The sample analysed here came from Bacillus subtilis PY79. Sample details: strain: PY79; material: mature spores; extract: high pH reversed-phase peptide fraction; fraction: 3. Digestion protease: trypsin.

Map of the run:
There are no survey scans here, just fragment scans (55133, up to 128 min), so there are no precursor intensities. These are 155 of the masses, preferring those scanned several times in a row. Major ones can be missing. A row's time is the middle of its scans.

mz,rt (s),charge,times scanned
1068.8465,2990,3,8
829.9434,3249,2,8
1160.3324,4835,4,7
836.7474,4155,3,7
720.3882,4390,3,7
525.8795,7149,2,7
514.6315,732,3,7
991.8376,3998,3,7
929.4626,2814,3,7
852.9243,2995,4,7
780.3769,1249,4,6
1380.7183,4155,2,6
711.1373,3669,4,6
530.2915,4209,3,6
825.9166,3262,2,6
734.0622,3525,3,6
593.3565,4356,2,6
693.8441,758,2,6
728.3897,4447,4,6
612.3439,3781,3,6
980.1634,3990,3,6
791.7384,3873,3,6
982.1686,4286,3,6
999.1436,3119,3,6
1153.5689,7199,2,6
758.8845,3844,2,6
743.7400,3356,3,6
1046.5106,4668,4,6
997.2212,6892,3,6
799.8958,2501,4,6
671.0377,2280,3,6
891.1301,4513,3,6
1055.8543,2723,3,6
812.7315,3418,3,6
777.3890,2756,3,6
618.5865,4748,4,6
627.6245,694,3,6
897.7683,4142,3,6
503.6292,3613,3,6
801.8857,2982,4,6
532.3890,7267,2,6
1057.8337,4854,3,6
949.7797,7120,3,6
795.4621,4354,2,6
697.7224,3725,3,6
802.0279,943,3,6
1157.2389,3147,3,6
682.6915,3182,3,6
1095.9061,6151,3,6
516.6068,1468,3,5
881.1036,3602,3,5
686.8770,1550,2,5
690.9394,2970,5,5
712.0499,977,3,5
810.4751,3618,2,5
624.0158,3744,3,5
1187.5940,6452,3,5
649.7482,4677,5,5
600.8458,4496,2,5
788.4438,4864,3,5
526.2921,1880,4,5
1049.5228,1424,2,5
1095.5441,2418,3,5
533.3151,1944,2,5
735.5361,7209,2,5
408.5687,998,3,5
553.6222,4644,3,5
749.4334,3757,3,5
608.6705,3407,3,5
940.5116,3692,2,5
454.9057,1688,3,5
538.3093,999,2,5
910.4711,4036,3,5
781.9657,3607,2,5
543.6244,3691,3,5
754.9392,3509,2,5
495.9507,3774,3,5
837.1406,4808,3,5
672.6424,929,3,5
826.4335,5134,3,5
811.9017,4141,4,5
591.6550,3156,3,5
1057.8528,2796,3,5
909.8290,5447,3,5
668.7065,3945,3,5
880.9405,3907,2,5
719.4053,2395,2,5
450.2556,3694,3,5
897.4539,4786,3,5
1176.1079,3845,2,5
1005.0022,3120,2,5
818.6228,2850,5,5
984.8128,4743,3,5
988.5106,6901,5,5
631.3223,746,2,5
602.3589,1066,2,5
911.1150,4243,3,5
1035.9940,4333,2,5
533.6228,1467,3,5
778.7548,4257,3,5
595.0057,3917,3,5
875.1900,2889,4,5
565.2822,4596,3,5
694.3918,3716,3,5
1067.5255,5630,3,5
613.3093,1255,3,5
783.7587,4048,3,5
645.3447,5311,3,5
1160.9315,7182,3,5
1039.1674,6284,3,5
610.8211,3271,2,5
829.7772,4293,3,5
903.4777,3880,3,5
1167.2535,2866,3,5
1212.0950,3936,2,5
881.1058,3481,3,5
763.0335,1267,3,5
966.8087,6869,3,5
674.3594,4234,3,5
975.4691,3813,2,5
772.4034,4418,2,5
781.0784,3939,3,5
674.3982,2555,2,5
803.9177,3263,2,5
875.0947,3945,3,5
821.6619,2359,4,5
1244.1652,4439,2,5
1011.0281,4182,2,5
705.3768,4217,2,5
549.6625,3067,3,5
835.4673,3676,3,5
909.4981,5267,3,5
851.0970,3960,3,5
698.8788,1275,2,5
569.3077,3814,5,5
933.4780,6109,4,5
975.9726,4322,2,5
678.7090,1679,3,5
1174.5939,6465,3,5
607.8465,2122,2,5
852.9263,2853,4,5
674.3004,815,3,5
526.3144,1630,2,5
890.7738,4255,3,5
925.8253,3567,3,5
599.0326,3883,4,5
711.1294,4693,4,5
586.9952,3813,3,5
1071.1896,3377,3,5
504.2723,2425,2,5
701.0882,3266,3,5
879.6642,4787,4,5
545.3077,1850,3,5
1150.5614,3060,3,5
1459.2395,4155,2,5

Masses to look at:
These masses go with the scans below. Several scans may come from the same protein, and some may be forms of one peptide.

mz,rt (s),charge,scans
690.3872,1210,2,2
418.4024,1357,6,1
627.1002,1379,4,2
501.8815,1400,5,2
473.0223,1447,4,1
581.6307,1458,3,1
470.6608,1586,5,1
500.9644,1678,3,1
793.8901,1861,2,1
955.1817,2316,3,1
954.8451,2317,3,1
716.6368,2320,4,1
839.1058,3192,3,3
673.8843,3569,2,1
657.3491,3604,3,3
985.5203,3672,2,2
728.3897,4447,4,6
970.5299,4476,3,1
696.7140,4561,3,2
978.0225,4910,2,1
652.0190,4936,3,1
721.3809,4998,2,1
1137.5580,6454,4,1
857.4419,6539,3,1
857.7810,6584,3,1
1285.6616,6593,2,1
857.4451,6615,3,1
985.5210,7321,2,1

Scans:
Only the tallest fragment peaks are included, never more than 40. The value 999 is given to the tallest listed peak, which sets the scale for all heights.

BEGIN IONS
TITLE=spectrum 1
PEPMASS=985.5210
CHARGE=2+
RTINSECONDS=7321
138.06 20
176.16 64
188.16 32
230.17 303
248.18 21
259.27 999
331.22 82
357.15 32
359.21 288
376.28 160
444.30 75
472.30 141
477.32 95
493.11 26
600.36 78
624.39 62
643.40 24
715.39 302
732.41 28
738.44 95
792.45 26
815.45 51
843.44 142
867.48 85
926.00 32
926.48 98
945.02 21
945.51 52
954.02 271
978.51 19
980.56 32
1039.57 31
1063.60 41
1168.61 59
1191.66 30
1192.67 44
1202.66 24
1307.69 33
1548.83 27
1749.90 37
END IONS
Suggested sequence: [TMT6plex]-EIQDQM[Oxidation]IENFTK[TMT6plex] (high)
From: Catalase X (katX, P94377)
Peak labels: [(230.17, "cleaved tag"), (331.22, "a1"), (359.21, "b1"), (376.28, "y1"), (444.30, "a2"), (472.30, "b2"), (477.32, "y2"), (600.36, "b3"), (624.39, "y3"), (715.39, "b4"), (738.44, "y4"), (815.45, "a5"), (843.44, "b5"), (867.48, "y5"), (926.48, "b6-CH4SO"), (980.56, "y6"), (1039.57, "b7-CH4SO"), (1063.60, "y7-CH4SO"), (1168.61, "b8-CH4SO"), (1191.66, "y8-CH4SO"), (1192.67, "y8-CH4SO iso1")]

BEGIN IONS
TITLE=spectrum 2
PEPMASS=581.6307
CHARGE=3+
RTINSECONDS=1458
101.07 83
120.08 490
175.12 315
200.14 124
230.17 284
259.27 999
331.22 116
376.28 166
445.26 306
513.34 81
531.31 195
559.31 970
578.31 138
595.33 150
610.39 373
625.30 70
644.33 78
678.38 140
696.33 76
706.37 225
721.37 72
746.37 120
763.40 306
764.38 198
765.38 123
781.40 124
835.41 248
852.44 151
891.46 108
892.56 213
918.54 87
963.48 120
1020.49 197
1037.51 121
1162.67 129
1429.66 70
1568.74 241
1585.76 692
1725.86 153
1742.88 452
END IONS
Suggested sequence: [TMT6plex]-TNNFGQAGETYRR (high)
From: Catalase X (katX, P94377)
Peak labels: [(101.07, "imm. Q"), (120.08, "imm. F"), (175.12, "y1"), (230.17, "cleaved tag"), (331.22, "b1"), (445.26, "b2"), (531.31, "a3"), (559.31, "b3"), (578.31, "y4-NH3"), (595.33, "y4"), (678.38, "a4"), (706.37, "b4"), (746.37, "b5-NH3"), (763.40, "b5"), (781.40, "y6"), (835.41, "y7-NH3"), (852.44, "y7"), (891.46, "b6"), (963.48, "y8-NH3"), (1020.49, "y9-NH3"), (1037.51, "y9"), (1742.88, "parent")]

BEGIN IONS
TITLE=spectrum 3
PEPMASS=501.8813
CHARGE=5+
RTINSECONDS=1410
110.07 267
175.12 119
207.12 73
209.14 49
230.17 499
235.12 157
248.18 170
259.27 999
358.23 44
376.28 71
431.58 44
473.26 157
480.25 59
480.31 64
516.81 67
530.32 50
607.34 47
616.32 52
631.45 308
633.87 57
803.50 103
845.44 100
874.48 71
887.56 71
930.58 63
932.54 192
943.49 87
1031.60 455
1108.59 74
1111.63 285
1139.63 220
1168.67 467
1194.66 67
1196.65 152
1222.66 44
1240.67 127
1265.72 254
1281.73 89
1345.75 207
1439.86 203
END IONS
Suggested sequence: [TMT6plex]-QDGK[TMT6plex]DHTPHVEGDVK[TMT6plex]R (high)
From: Catalase X (katX, P94377)
Peak labels: [(110.07, "imm. H"), (175.12, "y1"), (207.12, "int. PH-CO"), (230.17, "cleaved tag"), (235.12, "int. PH"), (358.23, "b1"), (473.26, "b2"), (530.32, "int. DGK[TMT6plex]"), (631.45, "y3"), (803.50, "y5"), (932.54, "y6"), (1031.60, "y7"), (1111.63, "a6"), (1139.63, "b6"), (1168.67, "y8"), (1222.66, "b7-H2O"), (1240.67, "b7"), (1265.72, "y9")]

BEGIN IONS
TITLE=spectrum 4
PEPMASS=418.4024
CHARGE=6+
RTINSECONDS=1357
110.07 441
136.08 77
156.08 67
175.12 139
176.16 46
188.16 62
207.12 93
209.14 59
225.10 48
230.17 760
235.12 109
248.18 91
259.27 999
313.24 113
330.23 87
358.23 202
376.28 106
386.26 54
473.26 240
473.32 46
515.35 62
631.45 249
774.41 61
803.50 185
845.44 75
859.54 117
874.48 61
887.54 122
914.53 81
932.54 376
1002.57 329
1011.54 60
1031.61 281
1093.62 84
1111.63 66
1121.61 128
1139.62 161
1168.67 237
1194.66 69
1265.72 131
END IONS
Same neutral mass as scan 3, at another charge. The peaks in common include that scan's b6, y1, y3, y5, y6, y7, y8 and y9.
Suggested sequence: [TMT6plex]-QDGK[TMT6plex]DHTPHVEGDVK[TMT6plex]R (high)
From: Catalase X (katX, P94377)
Peak labels: [(110.07, "imm. H"), (175.12, "y1"), (207.12, "int. PH-CO"), (230.17, "cleaved tag"), (235.12, "int. PH"), (330.23, "a1"), (358.23, "b1"), (473.26, "b2"), (515.35, "y2-NH3"), (631.45, "y3"), (803.50, "y5"), (859.54, "a4"), (887.54, "b4"), (914.53, "y6-H2O"), (932.54, "y6"), (1002.57, "b5"), (1031.61, "y7"), (1111.63, "a6"), (1121.61, "b6-H2O"), (1139.62, "b6"), (1168.67, "y8"), (1265.72, "y9")]

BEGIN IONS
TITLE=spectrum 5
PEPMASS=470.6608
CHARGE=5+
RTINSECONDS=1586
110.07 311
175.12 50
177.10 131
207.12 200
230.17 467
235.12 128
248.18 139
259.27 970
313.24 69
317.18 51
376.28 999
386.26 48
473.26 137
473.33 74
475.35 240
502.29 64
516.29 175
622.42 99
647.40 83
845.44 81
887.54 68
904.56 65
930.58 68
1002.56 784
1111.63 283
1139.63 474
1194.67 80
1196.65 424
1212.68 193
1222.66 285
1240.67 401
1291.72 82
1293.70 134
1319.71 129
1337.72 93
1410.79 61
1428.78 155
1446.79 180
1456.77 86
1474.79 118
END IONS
Compared with scan 3, this peptide measures about 156.10 Da lighter. Shared peaks include that scan's b2, b6 and b7. Shifted by that mass: that scan's y3 to 475.35 (y2 here), y5 to 647.40 (y4 here).
Suggested sequence: [TMT6plex]-QDGK[TMT6plex]DHTPHVEGDVK[TMT6plex] (high)
From: Catalase X (katX, P94377)
Peak labels: [(110.07, "imm. H"), (207.12, "int. PH-CO"), (230.17, "cleaved tag"), (235.12, "int. PH"), (376.28, "y1"), (473.26, "b2"), (475.35, "y2"), (502.29, "a3"), (647.40, "y4"), (887.54, "b4"), (1002.56, "b5"), (1111.63, "a6"), (1139.63, "b6"), (1212.68, "a7"), (1222.66, "b7-H2O"), (1240.67, "b7"), (1319.71, "b8-H2O"), (1337.72, "b8"), (1446.79, "a9"), (1456.77, "b9-H2O"), (1474.79, "b9")]

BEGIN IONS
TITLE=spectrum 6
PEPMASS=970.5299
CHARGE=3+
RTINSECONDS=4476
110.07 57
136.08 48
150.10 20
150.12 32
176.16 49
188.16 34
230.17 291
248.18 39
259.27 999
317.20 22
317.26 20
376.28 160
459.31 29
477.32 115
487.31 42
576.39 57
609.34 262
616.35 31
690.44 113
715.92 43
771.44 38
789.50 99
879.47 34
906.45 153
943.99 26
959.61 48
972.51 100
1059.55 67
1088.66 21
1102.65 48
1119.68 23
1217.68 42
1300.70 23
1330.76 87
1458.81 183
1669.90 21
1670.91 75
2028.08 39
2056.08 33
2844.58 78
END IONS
Suggested sequence: [TMT6plex]-SGLEK[TMT6plex]EDLQM[Oxidation]ESEGIVNVTK[TMT6plex] (high)
From: Uncharacterized protein YmaD (ymaD, O31790)
Peak labels: [(230.17, "cleaved tag"), (317.20, "b1"), (376.28, "y1"), (459.31, "a3"), (477.32, "y2"), (487.31, "b3"), (576.39, "y3"), (609.34, "b7++"), (616.35, "b4"), (690.44, "y4"), (789.50, "y5"), (959.61, "y7"), (1088.66, "y8"), (1102.65, "b6"), (1217.68, "b7"), (1330.76, "b8"), (1458.81, "b9"), (1670.91, "b11-CH4SO")]

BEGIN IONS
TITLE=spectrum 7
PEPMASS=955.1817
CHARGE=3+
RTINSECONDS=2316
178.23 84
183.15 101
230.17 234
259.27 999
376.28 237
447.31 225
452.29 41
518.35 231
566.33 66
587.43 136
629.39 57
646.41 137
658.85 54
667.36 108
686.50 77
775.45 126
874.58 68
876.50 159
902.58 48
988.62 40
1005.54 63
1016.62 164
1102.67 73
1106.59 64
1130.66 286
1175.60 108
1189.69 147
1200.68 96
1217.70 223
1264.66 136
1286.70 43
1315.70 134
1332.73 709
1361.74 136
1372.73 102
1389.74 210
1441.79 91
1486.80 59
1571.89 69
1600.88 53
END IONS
Suggested sequence: [TMT6plex]-K[TMT6plex]VSENNSN[Deamidated]GPIGTTETEQAAK[TMT6plex] (fairly high)
From: Catalase X (katX, P94377)
Peak labels: [(230.17, "cleaved tag"), (376.28, "y1"), (447.31, "y2"), (518.35, "y3"), (587.43, "b1"), (629.39, "y4-NH3"), (646.41, "y4"), (686.50, "b2"), (775.45, "y5"), (874.58, "a4"), (876.50, "y6"), (902.58, "b4"), (988.62, "a5"), (1005.54, "y7"), (1016.62, "b5"), (1102.67, "a6"), (1106.59, "y8"), (1130.66, "b6"), (1189.69, "a7"), (1217.70, "b7"), (1264.66, "y10"), (1315.70, "b8-NH3"), (1332.73, "b8"), (1361.74, "a9"), (1372.73, "b9-NH3"), (1389.74, "b9"), (1486.80, "b10")]

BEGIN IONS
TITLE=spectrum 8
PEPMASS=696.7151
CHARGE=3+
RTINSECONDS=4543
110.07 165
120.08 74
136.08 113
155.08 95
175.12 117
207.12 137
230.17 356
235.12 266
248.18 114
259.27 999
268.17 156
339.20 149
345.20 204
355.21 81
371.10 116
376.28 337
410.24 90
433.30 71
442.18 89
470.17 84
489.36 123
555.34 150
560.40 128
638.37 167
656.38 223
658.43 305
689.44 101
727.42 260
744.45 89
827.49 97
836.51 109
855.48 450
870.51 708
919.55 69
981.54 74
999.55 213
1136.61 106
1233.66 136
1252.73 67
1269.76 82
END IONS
Suggested sequence: [TMT6plex]-DPLTAQPHEPDVSALIR (high)
From: Methylglyoxal synthase (mgsA, P42980)
Peak labels: [(110.07, "imm. H"), (175.12, "y1"), (207.12, "int. PH-CO"), (230.17, "cleaved tag"), (235.12, "int. PH"), (345.20, "b1"), (555.34, "b3"), (638.37, "b4-H2O"), (656.38, "b4"), (658.43, "y6"), (727.42, "b5"), (827.49, "a6"), (855.48, "b6"), (870.51, "y8"), (981.54, "y9-H2O"), (999.55, "y9"), (1136.61, "y10"), (1233.66, "y11")]

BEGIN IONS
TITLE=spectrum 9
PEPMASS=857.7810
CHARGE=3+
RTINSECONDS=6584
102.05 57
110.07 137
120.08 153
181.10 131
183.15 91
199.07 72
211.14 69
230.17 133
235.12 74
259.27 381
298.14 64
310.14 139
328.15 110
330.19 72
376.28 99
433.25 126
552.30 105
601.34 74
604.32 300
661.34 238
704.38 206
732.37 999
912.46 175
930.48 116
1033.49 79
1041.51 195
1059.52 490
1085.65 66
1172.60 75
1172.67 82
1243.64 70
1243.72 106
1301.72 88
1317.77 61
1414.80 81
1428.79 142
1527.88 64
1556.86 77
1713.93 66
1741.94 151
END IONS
Suggested sequence: [TMT6plex]-TTGN[Deamidated]GAPTELAIDDITSLHPLGF at M+1 (medium)
From: Spore coat protein O (cotO, O31622), if the peptide is right
Peak labels: [(102.05, "imm. E"), (110.07, "imm. H"), (120.08, "imm. F"), (183.15, "int. PL-CO"), (211.14, "int. PL"), (230.17, "cleaved tag"), (235.12, "int. HP"), (310.14, "int. PTE-H2O"), (328.15, "int. PTE"), (433.25, "y4"), (604.32, "b4"), (661.34, "b5"), (704.38, "a6"), (732.37, "b6"), (912.46, "b8-H2O"), (930.48, "b8"), (1059.52, "b9"), (1172.60, "b10"), (1243.64, "b11")]

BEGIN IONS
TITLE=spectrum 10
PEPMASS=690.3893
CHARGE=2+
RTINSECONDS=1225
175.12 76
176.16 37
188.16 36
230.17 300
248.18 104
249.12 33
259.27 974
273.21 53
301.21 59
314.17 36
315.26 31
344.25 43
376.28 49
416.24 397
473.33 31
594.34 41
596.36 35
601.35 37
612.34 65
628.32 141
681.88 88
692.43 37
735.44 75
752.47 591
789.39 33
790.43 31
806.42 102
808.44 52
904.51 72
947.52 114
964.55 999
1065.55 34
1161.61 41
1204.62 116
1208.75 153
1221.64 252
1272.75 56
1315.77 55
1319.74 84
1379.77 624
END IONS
Suggested sequence: [TMT6plex]-ADPDYGK[TMT6plex]R (high)
From: Catalase X (katX, P94377)
Peak labels: [(175.12, "y1"), (230.17, "cleaved tag"), (273.21, "a1"), (301.21, "b1"), (416.24, "b2"), (628.32, "b4"), (681.88, "parent-NH3++"), (735.44, "y4-NH3"), (752.47, "y4"), (790.43, "int. PDYGK[TMT6plex]"), (947.52, "y6-NH3"), (964.55, "y6"), (1379.77, "parent")]

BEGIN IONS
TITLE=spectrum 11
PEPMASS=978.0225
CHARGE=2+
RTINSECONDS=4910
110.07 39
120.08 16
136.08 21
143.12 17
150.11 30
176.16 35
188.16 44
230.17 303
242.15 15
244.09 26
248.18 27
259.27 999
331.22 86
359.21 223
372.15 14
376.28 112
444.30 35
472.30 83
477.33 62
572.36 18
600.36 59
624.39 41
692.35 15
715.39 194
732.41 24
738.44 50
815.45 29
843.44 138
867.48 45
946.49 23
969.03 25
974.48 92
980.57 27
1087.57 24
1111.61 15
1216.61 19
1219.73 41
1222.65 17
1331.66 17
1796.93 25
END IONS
Suggested sequence: [TMT6plex]-EIQDQMIENFTK[TMT6plex] at M+1 (high)
From: Catalase X (katX, P94377)
Peak labels: [(120.08, "imm. F"), (230.17, "cleaved tag"), (242.15, "int. IQ"), (244.09, "int. QD"), (331.22, "a1"), (359.21, "b1"), (372.15, "int. QDQ"), (376.28, "y1"), (444.30, "a2"), (472.30, "b2"), (477.33, "y2"), (572.36, "a3"), (600.36, "b3"), (624.39, "y3"), (715.39, "b4"), (738.44, "y4"), (815.45, "a5"), (843.44, "b5"), (867.48, "y5"), (946.49, "a6"), (974.48, "b6"), (980.57, "y6"), (1087.57, "b7"), (1111.61, "y7"), (1216.61, "b8"), (1222.65, "y8-NH3")]

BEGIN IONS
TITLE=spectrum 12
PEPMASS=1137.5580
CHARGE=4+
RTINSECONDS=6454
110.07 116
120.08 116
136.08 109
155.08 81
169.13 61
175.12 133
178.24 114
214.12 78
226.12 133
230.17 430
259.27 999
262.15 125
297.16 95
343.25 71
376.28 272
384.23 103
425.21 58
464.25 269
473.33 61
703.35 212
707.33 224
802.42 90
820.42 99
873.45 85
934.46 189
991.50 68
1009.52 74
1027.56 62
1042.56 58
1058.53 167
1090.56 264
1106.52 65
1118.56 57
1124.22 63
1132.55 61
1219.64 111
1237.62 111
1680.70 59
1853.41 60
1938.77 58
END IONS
Suggested sequence: unassigned

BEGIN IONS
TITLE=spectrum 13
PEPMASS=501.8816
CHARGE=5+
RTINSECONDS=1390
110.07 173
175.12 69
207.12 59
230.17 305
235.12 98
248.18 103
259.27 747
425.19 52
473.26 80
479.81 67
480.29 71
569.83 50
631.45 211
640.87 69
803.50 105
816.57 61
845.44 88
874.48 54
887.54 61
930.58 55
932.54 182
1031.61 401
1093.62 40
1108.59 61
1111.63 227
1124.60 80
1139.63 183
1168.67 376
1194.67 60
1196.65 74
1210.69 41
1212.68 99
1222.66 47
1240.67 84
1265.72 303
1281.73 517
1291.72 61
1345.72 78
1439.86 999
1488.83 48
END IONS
The same neutral mass as scan 4, in a different charge state. Recurring here: that scan's b6, y1, y3, y5, y6, y7, y8 and y9.
Suggested sequence: [TMT6plex]-QDGK[TMT6plex]DHTPHVEGDVK[TMT6plex]R (high)
From: Catalase X (katX, P94377)
Peak labels: [(110.07, "imm. H"), (175.12, "y1"), (230.17, "cleaved tag"), (473.26, "b2"), (631.45, "y3"), (803.50, "y5"), (887.54, "b4"), (932.54, "y6"), (1031.61, "y7"), (1111.63, "a6"), (1139.63, "b6"), (1168.67, "y8"), (1212.68, "a7"), (1222.66, "b7-H2O"), (1240.67, "b7"), (1265.72, "y9")]

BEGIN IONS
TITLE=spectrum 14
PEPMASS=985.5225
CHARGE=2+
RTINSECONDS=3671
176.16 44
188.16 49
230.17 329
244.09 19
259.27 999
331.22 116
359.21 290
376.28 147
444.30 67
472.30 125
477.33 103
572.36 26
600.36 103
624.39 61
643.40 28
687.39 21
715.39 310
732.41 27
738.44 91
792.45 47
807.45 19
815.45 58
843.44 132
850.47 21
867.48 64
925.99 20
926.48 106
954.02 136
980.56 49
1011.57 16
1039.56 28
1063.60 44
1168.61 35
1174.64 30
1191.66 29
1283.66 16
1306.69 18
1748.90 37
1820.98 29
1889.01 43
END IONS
Same precursor as scan 1, but 61 min earlier. Shared peaks include scan 1's b4, b5, y1, y2, y3, y4, y5 and y6.
Suggested sequence: [TMT6plex]-EIQDQM[Oxidation]IENFTK[TMT6plex] (high)
From: Catalase X (katX, P94377)
Peak labels: [(230.17, "cleaved tag"), (244.09, "int. QD"), (331.22, "a1"), (359.21, "b1"), (376.28, "y1"), (444.30, "a2"), (472.30, "b2"), (477.33, "y2"), (572.36, "a3"), (600.36, "b3"), (624.39, "y3"), (687.39, "a4"), (715.39, "b4"), (738.44, "y4"), (815.45, "a5"), (843.44, "b5"), (867.48, "y5"), (926.48, "b6-CH4SO"), (980.56, "y6"), (1039.56, "b7-CH4SO"), (1063.60, "y7-CH4SO"), (1168.61, "b8-CH4SO"), (1191.66, "y8-CH4SO"), (1306.69, "y9-CH4SO")]

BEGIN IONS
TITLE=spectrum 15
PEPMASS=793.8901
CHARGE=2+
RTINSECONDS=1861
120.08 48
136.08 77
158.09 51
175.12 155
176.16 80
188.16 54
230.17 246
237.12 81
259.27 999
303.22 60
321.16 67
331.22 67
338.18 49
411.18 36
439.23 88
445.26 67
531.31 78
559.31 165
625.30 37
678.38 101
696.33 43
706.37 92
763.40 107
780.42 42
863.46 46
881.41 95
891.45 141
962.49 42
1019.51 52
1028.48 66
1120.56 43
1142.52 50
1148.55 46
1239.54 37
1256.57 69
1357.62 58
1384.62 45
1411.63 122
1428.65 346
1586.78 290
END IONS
Compared with scan 2, the neutral mass is about 156.10 Da lighter. The peaks in common include scan 2's b1, b2, b3, b4, b5, b6 and y1. Shifted by that mass: scan 2's y4 to 439.23 (y3 here), y6 to 625.30 (y5 here), y7 to 696.33 (y6 here), y9 to 881.41 (y8 here).
Suggested sequence: [TMT6plex]-TNNFGQAGETYR (high)
From: Catalase X (katX, P94377)
Peak labels: [(120.08, "imm. F"), (136.08, "imm. Y"), (158.09, "y1-NH3"), (175.12, "y1"), (230.17, "cleaved tag"), (303.22, "a1"), (321.16, "y2-NH3"), (331.22, "b1"), (338.18, "y2"), (439.23, "y3"), (445.26, "b2"), (531.31, "a3"), (559.31, "b3"), (625.30, "y5"), (678.38, "a4"), (696.33, "y6"), (706.37, "b4"), (763.40, "b5"), (863.46, "a6"), (881.41, "y8"), (891.45, "b6"), (962.49, "b7"), (1019.51, "b8"), (1028.48, "y9"), (1120.56, "a9"), (1142.52, "y10"), (1148.55, "b9"), (1239.54, "y11-NH3"), (1256.57, "y11"), (1586.78, "parent")]

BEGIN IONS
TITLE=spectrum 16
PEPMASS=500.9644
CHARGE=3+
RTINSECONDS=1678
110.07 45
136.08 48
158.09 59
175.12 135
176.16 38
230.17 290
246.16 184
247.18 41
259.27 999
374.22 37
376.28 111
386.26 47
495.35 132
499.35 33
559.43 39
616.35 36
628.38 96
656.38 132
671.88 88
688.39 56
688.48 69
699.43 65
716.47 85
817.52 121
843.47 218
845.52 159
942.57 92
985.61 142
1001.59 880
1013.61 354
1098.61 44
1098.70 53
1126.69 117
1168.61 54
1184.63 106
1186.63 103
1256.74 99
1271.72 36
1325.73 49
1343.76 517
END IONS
Suggested sequence: [TMT6plex]-K[TMT6plex]EEPALEAR (high)
From: Spore coat protein O (cotO, O31622)
Peak labels: [(158.09, "y1-NH3"), (175.12, "y1"), (230.17, "cleaved tag"), (246.16, "y2"), (559.43, "a1"), (656.38, "y6"), (688.48, "a2"), (716.47, "b2"), (817.52, "a3"), (845.52, "b3"), (942.57, "b4"), (985.61, "a5"), (1013.61, "b5"), (1098.70, "a6"), (1126.69, "b6")]

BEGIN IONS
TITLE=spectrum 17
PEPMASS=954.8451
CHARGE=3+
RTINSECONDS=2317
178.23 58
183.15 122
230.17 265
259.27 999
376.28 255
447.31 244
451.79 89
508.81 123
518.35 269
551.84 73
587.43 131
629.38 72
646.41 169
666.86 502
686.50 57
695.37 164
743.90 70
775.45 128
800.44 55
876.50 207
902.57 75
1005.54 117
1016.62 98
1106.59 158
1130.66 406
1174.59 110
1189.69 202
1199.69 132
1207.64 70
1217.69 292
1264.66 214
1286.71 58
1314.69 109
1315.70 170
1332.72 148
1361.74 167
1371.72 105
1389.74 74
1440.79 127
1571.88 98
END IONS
Relative to scan 7, the neutral mass is about 1.01 Da lighter. The peaks in common include that scan's y2, y3, y4, y5, y6, y7, y8 and y10.
Suggested sequence: [TMT6plex]-K[TMT6plex]VSENNSNGPIGTTETEQAAK[TMT6plex] (fairly high)
From: Catalase X (katX, P94377)
Peak labels: [(230.17, "cleaved tag"), (376.28, "y1"), (447.31, "y2"), (451.79, "b4++"), (508.81, "b5++"), (518.35, "y3"), (587.43, "b1"), (629.38, "y4-NH3"), (646.41, "y4"), (686.50, "b2"), (775.45, "y5"), (876.50, "y6"), (902.57, "b4"), (1005.54, "y7"), (1016.62, "b5"), (1106.59, "y8"), (1130.66, "b6"), (1189.69, "a7"), (1199.69, "b7-H2O"), (1207.64, "y9"), (1217.69, "b7"), (1264.66, "y10"), (1371.72, "b9-NH3")]

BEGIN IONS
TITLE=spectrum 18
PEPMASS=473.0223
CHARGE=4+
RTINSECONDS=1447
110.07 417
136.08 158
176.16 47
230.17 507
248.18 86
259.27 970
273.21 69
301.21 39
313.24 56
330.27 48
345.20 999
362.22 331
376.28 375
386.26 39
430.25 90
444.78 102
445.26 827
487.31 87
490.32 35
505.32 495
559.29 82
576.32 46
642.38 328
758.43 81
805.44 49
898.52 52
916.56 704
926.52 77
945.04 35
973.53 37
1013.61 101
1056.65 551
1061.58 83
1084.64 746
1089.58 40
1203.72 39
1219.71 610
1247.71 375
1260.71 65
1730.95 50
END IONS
Suggested sequence: [TMT6plex]-AEEK[TMT6plex]PAYHEK[TMT6plex] (high)
From: Spore coat protein O (cotO, O31622)
Peak labels: [(110.07, "imm. H"), (136.08, "imm. Y"), (230.17, "cleaved tag"), (273.21, "a1"), (301.21, "b1"), (376.28, "y1"), (430.25, "b2"), (487.31, "y2-H2O"), (505.32, "y2"), (559.29, "b3"), (642.38, "y3"), (805.44, "y4"), (916.56, "b4"), (945.04, "parent++"), (973.53, "y6"), (1013.61, "b5"), (1056.65, "a6"), (1084.64, "b6"), (1219.71, "a7"), (1247.71, "b7")]

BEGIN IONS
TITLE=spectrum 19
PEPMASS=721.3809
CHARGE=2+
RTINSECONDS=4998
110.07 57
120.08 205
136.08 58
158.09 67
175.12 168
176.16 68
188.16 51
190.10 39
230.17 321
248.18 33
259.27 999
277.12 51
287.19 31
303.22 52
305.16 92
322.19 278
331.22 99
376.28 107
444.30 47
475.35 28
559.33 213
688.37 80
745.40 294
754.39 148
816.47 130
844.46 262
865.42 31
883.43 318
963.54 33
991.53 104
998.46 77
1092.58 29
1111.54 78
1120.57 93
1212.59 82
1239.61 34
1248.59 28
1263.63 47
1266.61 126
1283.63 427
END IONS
Suggested sequence: [TMT6plex]-TLDEGVFEFR (high)
From: Methylglyoxal synthase (mgsA, P42980)
Peak labels: [(120.08, "imm. F"), (158.09, "y1-NH3"), (175.12, "y1"), (230.17, "cleaved tag"), (277.12, "int. FE"), (303.22, "a1"), (305.16, "y2-NH3"), (322.19, "y2"), (331.22, "b1"), (444.30, "b2"), (559.33, "b3"), (688.37, "b4"), (745.40, "b5"), (754.39, "y6"), (816.47, "a6"), (844.46, "b6"), (865.42, "y7-H2O"), (883.43, "y7"), (963.54, "a7"), (991.53, "b7"), (998.46, "y8"), (1092.58, "a8"), (1111.54, "y9"), (1120.57, "b8")]

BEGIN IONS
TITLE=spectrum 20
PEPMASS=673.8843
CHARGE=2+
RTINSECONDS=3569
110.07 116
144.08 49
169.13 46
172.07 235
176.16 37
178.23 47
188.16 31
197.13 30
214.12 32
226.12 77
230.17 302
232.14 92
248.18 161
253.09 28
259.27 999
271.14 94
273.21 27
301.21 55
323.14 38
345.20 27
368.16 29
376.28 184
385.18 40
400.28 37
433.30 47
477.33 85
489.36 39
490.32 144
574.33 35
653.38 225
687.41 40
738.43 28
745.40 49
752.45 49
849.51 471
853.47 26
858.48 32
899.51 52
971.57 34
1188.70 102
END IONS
Suggested sequence: [TMT6plex]-ALC[Carbamidomethyl]LIEANGR at M+1 (very low)
From: Spore coat protein O (cotO, O31622), if the peptide is right
Peak labels: [(230.17, "cleaved tag"), (232.14, "y2"), (273.21, "a1"), (301.21, "b1"), (574.33, "b3"), (687.41, "b4")]

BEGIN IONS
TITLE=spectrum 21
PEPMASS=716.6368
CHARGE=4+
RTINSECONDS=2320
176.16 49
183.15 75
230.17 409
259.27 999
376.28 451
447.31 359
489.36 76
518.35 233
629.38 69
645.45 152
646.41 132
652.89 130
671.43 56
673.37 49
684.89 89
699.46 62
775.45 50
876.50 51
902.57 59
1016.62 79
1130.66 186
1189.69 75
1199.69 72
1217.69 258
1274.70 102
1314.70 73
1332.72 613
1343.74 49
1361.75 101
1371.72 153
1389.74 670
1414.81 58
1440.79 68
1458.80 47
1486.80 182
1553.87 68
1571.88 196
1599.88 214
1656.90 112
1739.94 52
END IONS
The same neutral mass as scan 7, in a different charge state and at about the same time. Recurring here: that scan's b9, b10, y1, y2, y3, y4, y5 and y6.
Suggested sequence: [TMT6plex]-K[TMT6plex]VSENNSN[Deamidated]GPIGTTETEQAAK[TMT6plex] (high)
From: Catalase X (katX, P94377)
Peak labels: [(230.17, "cleaved tag"), (376.28, "y1"), (447.31, "y2"), (518.35, "y3"), (629.38, "y4-NH3"), (646.41, "y4"), (775.45, "y5"), (876.50, "y6"), (902.57, "b4"), (1016.62, "b5"), (1130.66, "b6"), (1189.69, "a7"), (1199.69, "b7-H2O"), (1217.69, "b7"), (1332.72, "b8"), (1361.75, "a9"), (1371.72, "b9-H2O"), (1389.74, "b9"), (1458.80, "a10"), (1486.80, "b10"), (1571.88, "a11"), (1599.88, "b11"), (1656.90, "b12"), (1739.94, "b13-H2O")]

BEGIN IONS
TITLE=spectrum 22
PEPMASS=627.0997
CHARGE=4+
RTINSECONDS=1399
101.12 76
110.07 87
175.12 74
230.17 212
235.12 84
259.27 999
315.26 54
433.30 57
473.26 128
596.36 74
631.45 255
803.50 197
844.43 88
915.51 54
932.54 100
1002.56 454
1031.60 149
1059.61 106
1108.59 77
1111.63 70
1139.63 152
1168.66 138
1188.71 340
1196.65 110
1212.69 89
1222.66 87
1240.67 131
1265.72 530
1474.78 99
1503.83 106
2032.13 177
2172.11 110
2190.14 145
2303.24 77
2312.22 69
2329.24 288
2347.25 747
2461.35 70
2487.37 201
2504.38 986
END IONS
The same neutral mass as scan 3, in a different charge state and at about the same time. Recurring here: scan 3's b7, y1, y3, y5, y6, y7, y8 and y9.
Suggested sequence: [TMT6plex]-QDGK[TMT6plex]DHTPHVEGDVK[TMT6plex]R (high)
From: Catalase X (katX, P94377)
Peak labels: [(110.07, "imm. H"), (175.12, "y1"), (230.17, "cleaved tag"), (473.26, "b2"), (631.45, "y3"), (803.50, "y5"), (915.51, "y6-NH3"), (932.54, "y6"), (1002.56, "b5"), (1031.60, "y7"), (1111.63, "a6"), (1139.63, "b6"), (1168.66, "y8"), (1222.66, "b7-H2O"), (1240.67, "b7"), (1265.72, "y9"), (1474.78, "b9"), (1503.83, "y11")]

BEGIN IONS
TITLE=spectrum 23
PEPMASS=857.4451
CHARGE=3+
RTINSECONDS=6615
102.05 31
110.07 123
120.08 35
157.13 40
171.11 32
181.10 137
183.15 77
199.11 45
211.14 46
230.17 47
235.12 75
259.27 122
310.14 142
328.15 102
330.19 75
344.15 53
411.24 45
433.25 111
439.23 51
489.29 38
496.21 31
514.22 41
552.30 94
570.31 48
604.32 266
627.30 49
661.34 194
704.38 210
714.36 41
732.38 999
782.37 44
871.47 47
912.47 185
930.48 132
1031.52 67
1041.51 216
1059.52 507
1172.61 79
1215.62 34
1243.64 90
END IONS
Suggested sequence: [TMT6plex]-TTGN[Deamidated]GAPTELAIDDITSLHPLGF (fairly high)
From: Spore coat protein O (cotO, O31622)
Peak labels: [(102.05, "imm. E"), (110.07, "imm. H"), (120.08, "imm. F"), (171.11, "int. LG"), (181.10, "int. PT-H2O"), (183.15, "int. PL-CO"), (199.11, "int. PT"), (211.14, "int. PL"), (230.17, "cleaved tag"), (235.12, "int. HP"), (310.14, "int. PTE-H2O"), (328.15, "int. PTE"), (344.15, "int. IDD"), (433.25, "y4"), (439.23, "int. TSLH"), (489.29, "b3"), (570.31, "y5"), (604.32, "b4"), (661.34, "b5"), (704.38, "a6"), (714.36, "b6-H2O"), (732.38, "b6"), (871.47, "y8"), (912.47, "b8-H2O"), (930.48, "b8"), (1031.52, "a9"), (1059.52, "b9"), (1172.61, "b10"), (1243.64, "b11")]

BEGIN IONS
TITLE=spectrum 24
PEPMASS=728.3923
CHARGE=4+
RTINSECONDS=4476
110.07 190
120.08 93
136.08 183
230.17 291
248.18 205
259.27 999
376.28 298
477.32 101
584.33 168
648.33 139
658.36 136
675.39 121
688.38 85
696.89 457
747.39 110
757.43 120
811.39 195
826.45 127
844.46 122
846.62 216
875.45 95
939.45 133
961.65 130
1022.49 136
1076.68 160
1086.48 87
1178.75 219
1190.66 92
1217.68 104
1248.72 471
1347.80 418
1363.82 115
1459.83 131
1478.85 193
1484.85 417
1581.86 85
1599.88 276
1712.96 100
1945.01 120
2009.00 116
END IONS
Suggested sequence: [TMT6plex]-SGLEK[TMT6plex]EDLQ[Deamidated]M[Oxidation]ESEGIVNVTK[TMT6plex] (low) or [TMT6plex]-SGLEK[TMT6plex]EDLQM[Oxidation]ESEGIVN[Deamidated]VTK[TMT6plex] (very low) or [TMT6plex]-SGLEK[TMT6plex]EDLQM[Oxidation]ESEGIVNVTK[TMT6plex] at M+1 (very low)
From: Uncharacterized protein YmaD (ymaD, O31790), if the peptide is right
Peak labels under the best match: [(230.17, "cleaved tag"), (376.28, "y1"), (477.32, "y2"), (1217.68, "b7"), (2009.00, "b14")]

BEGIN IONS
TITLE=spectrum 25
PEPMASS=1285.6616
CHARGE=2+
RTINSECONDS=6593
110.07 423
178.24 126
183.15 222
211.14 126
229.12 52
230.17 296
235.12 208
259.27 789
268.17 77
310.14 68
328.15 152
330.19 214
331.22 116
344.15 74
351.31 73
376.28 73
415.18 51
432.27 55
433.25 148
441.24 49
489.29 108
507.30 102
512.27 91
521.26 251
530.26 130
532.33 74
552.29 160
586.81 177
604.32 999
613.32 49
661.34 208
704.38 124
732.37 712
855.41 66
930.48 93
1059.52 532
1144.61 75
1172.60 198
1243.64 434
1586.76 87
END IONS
Same neutral mass as scan 23, in a different charge state and at about the same time. Recurring here: scan 23's b4, b5, b6, b8, b9, b10, b11 and y4.
Suggested sequence: [TMT6plex]-TTGN[Deamidated]GAPTELAIDDITSLHPLGF (high)
From: Spore coat protein O (cotO, O31622)
Peak labels: [(110.07, "imm. H"), (183.15, "int. PL-CO"), (211.14, "int. PL"), (229.12, "int. ID"), (230.17, "cleaved tag"), (235.12, "int. HP"), (268.17, "int. PLG"), (310.14, "int. PTE-H2O"), (328.15, "int. PTE"), (331.22, "b1"), (344.15, "int. IDD"), (415.18, "int. AIDD"), (432.27, "b2"), (433.25, "y4"), (441.24, "int. PTEL"), (489.29, "b3"), (512.27, "int. PTELA"), (604.32, "b4"), (661.34, "b5"), (704.38, "a6"), (732.37, "b6"), (930.48, "b8"), (1059.52, "b9"), (1144.61, "a10"), (1172.60, "b10"), (1243.64, "b11")]

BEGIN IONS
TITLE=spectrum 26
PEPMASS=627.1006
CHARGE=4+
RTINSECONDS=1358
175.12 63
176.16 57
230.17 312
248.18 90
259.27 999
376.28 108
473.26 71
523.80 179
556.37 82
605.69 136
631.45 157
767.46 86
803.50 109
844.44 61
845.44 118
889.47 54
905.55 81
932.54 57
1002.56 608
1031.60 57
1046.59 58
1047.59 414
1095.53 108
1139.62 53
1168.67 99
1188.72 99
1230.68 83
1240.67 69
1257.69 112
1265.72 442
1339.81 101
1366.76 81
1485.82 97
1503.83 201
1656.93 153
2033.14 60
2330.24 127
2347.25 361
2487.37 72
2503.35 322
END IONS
Same neutral mass as scan 13, at another charge. Recurring here: that scan's b7, y1, y3, y5, y6, y7, y8 and y9.
Suggested sequence: [TMT6plex]-QDGK[TMT6plex]DHTPHVEGDVK[TMT6plex]R (high)
From: Catalase X (katX, P94377)
Peak labels: [(175.12, "y1"), (230.17, "cleaved tag"), (473.26, "b2"), (631.45, "y3"), (803.50, "y5"), (932.54, "y6"), (1002.56, "b5"), (1031.60, "y7"), (1139.62, "b6"), (1168.67, "y8"), (1240.67, "b7"), (1265.72, "y9"), (1366.76, "y10"), (1485.82, "y11-H2O"), (1503.83, "y11"), (2033.14, "y14")]

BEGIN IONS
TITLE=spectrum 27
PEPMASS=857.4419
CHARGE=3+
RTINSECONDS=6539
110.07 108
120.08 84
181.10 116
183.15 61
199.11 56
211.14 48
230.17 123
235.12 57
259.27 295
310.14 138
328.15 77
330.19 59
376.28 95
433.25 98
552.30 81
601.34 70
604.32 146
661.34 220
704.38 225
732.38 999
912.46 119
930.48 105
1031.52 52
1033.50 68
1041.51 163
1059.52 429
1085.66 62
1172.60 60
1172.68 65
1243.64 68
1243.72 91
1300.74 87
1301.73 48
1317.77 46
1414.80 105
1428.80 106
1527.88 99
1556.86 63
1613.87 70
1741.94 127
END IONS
Suggested sequence: [TMT6plex]-TTGN[Deamidated]GAPTELAIDDITSLHPLGF (low)
From: Spore coat protein O (cotO, O31622), if the peptide is right
Peak labels: [(110.07, "imm. H"), (120.08, "imm. F"), (181.10, "int. PT-H2O"), (183.15, "int. PL-CO"), (199.11, "int. PT"), (211.14, "int. PL"), (230.17, "cleaved tag"), (235.12, "int. HP"), (310.14, "int. PTE-H2O"), (328.15, "int. PTE"), (433.25, "y4"), (604.32, "b4"), (661.34, "b5"), (704.38, "a6"), (732.38, "b6"), (912.46, "b8-H2O"), (930.48, "b8"), (1031.52, "a9"), (1059.52, "b9"), (1172.60, "b10"), (1243.64, "b11")]

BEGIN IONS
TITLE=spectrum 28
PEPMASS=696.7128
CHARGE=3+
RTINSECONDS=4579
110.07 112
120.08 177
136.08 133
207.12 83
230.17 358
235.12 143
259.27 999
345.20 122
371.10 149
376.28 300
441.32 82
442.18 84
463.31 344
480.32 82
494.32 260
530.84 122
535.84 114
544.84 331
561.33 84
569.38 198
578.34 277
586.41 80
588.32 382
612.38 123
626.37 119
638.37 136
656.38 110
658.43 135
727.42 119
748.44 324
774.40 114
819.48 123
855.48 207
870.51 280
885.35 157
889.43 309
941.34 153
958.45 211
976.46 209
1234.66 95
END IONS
The same precursor as scan 8. Shared peaks include that scan's b1, b4, b5, b6, y6 and y8.
Suggested sequence: [TMT6plex]-DPLTAQPHEPDVSALIR (fairly high)
From: Methylglyoxal synthase (mgsA, P42980)
Peak labels: [(110.07, "imm. H"), (230.17, "cleaved tag"), (345.20, "b1"), (638.37, "b4-H2O"), (656.38, "b4"), (658.43, "y6"), (727.42, "b5"), (855.48, "b6"), (870.51, "y8")]

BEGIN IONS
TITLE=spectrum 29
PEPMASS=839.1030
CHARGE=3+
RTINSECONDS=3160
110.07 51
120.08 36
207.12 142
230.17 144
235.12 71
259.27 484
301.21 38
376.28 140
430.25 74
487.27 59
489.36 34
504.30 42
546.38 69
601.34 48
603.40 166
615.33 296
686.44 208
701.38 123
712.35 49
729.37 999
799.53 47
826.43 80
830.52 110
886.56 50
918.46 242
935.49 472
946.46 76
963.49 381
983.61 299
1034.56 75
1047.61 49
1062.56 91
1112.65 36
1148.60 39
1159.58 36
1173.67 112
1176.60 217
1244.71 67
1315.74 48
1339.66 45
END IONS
Suggested sequence: [TMT6plex]-AEGQNPHVNYEPSIM[Oxidation]GGLK[TMT6plex] (high)
From: Catalase X (katX, P94377)
Peak labels: [(110.07, "imm. H"), (207.12, "int. PH-CO"), (230.17, "cleaved tag"), (235.12, "int. PH"), (301.21, "b1"), (376.28, "y1"), (430.25, "b2"), (487.27, "b3"), (489.36, "y2"), (546.38, "y3"), (603.40, "y4"), (615.33, "b4"), (686.44, "y5-CH4SO"), (701.38, "a5"), (712.35, "b5-NH3"), (729.37, "b5"), (799.53, "y6-CH4SO"), (826.43, "b6"), (886.56, "y7-CH4SO"), (935.49, "a7"), (946.46, "b7-NH3"), (963.49, "b7"), (983.61, "y8-CH4SO"), (1034.56, "a8"), (1047.61, "y8"), (1062.56, "b8"), (1148.60, "a9"), (1159.58, "b9-NH3"), (1176.60, "b9"), (1339.66, "b10")]

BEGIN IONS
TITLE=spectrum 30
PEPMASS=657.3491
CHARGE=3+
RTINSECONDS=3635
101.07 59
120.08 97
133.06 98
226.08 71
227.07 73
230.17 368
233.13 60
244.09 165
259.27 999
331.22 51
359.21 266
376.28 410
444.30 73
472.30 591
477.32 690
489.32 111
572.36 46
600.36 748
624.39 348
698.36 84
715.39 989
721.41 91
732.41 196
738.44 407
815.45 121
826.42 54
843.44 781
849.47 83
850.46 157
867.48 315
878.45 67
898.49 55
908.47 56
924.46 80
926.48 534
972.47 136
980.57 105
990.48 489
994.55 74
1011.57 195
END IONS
Same neutral mass as scan 1, at another charge, but 61 min earlier. Recurring here: that scan's b4, b5, y1, y2, y3, y4, y5 and y6.
Suggested sequence: [TMT6plex]-EIQDQM[Oxidation]IENFTK[TMT6plex] (high)
From: Catalase X (katX, P94377)
Peak labels: [(101.07, "imm. Q"), (120.08, "imm. F"), (230.17, "cleaved tag"), (244.09, "int. QD"), (331.22, "a1"), (359.21, "b1"), (376.28, "y1"), (444.30, "a2"), (472.30, "b2"), (477.32, "y2"), (572.36, "a3"), (600.36, "b3"), (624.39, "y3"), (698.36, "b4-NH3"), (715.39, "b4"), (721.41, "y4-NH3"), (738.44, "y4"), (815.45, "a5"), (826.42, "b5-NH3"), (843.44, "b5"), (849.47, "y5-H2O"), (850.46, "y5-NH3"), (867.48, "y5"), (926.48, "b6-CH4SO"), (972.47, "b6-H2O"), (980.57, "y6"), (990.48, "b6")]

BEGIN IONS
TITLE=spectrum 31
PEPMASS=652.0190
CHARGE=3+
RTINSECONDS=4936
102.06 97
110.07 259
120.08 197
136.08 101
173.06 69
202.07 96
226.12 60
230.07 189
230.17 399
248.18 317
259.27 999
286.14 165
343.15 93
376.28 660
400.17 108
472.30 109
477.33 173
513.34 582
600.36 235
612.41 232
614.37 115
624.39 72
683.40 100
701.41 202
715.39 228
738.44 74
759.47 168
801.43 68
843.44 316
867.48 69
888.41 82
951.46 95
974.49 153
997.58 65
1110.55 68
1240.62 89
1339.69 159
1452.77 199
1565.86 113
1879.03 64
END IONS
Compared with scan 30, this peptide measures about 15.99 Da lighter. Shared peaks include scan 30's b3, b4, b5, y1, y2, y3, y4 and y5. Shifted by that mass: scan 30's b6 to 974.49.
Suggested sequence: [TMT6plex]-EIQDQMIENFTK[TMT6plex] (high)
From: Catalase X (katX, P94377)
Peak labels: [(102.06, "imm. E"), (120.08, "imm. F"), (230.17, "cleaved tag"), (376.28, "y1"), (472.30, "b2"), (477.33, "y2"), (600.36, "b3"), (624.39, "y3"), (715.39, "b4"), (738.44, "y4"), (843.44, "b5"), (867.48, "y5"), (974.49, "b6")]

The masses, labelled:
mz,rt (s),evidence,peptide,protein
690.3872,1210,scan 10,[TMT6plex]-ADPDYGK[TMT6plex]R,katX
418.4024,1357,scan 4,[TMT6plex]-QDGK[TMT6plex]DHTPHVEGDVK[TMT6plex]R,katX
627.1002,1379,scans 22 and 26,[TMT6plex]-QDGK[TMT6plex]DHTPHVEGDVK[TMT6plex]R,katX
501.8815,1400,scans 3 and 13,[TMT6plex]-QDGK[TMT6plex]DHTPHVEGDVK[TMT6plex]R,katX
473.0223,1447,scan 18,[TMT6plex]-AEEK[TMT6plex]PAYHEK[TMT6plex],cotO
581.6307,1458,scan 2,[TMT6plex]-TNNFGQAGETYRR,katX
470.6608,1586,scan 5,[TMT6plex]-QDGK[TMT6plex]DHTPHVEGDVK[TMT6plex],katX
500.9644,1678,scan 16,[TMT6plex]-K[TMT6plex]EEPALEAR,cotO
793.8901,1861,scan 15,[TMT6plex]-TNNFGQAGETYR,katX
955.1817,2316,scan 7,[TMT6plex]-K[TMT6plex]VSENNSN[Deamidated]GPIGTTETEQAAK[TMT6plex],katX
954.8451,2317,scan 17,[TMT6plex]-K[TMT6plex]VSENNSNGPIGTTETEQAAK[TMT6plex],katX
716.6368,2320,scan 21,[TMT6plex]-K[TMT6plex]VSENNSN[Deamidated]GPIGTTETEQAAK[TMT6plex],katX
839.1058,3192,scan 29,[TMT6plex]-AEGQNPHVNYEPSIM[Oxidation]GGLK[TMT6plex],katX
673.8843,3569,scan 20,[TMT6plex]-ALC[Carbamidomethyl]LIEANGR at M+1 (only a guess),"cotO, if the peptide is right"
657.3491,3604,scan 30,[TMT6plex]-EIQDQM[Oxidation]IENFTK[TMT6plex],katX
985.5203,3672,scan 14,[TMT6plex]-EIQDQM[Oxidation]IENFTK[TMT6plex],katX
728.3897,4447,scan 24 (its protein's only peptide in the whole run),[TMT6plex]-SGLEK[TMT6plex]EDLQ[Deamidated]M[Oxidation]ESEGIVNVTK[TMT6plex] (only a guess),"ymaD, if the peptide is right (rests on one peptide)"
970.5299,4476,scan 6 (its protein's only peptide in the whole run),[TMT6plex]-SGLEK[TMT6plex]EDLQM[Oxidation]ESEGIVNVTK[TMT6plex],ymaD (rests on one peptide)
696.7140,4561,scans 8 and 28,[TMT6plex]-DPLTAQPHEPDVSALIR,mgsA
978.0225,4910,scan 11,[TMT6plex]-EIQDQMIENFTK[TMT6plex] at M+1,katX
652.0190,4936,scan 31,[TMT6plex]-EIQDQMIENFTK[TMT6plex],katX
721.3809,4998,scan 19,[TMT6plex]-TLDEGVFEFR,mgsA
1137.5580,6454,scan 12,unknown,-
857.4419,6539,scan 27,[TMT6plex]-TTGN[Deamidated]GAPTELAIDDITSLHPLGF (only a guess),"cotO, if the peptide is right"
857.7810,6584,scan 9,[TMT6plex]-TTGN[Deamidated]GAPTELAIDDITSLHPLGF at M+1 (uncertain),"cotO, if the peptide is right"
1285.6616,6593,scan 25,[TMT6plex]-TTGN[Deamidated]GAPTELAIDDITSLHPLGF,cotO
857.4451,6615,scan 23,[TMT6plex]-TTGN[Deamidated]GAPTELAIDDITSLHPLGF,cotO
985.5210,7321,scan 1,[TMT6plex]-EIQDQM[Oxidation]IENFTK[TMT6plex],katX

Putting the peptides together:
- Scans 1, 2, 3, 4, 5, 7, 10, 11, 13, 14, 15, 17, 21, 22, 26, 29, 30 and 31: 8 peptides of Catalase X (katX, P94377). These scans cover residues 411-429, 433-448, 454-466, 489-508 and 515-535 of its 547 residues.
- Scans 8, 19 and 28: 2 peptides of Methylglyoxal synthase (mgsA, P42980). These scans cover residues 80-96 and 118-127 of its 137 residues.
- Scans 16, 18, 23 and 25: 3 peptides of Spore coat protein O (cotO, O31622). These scans cover residues 48-57, 119-127 and 205-227 of its 227 residues. Scans 9, 20 and 27 may belong here too.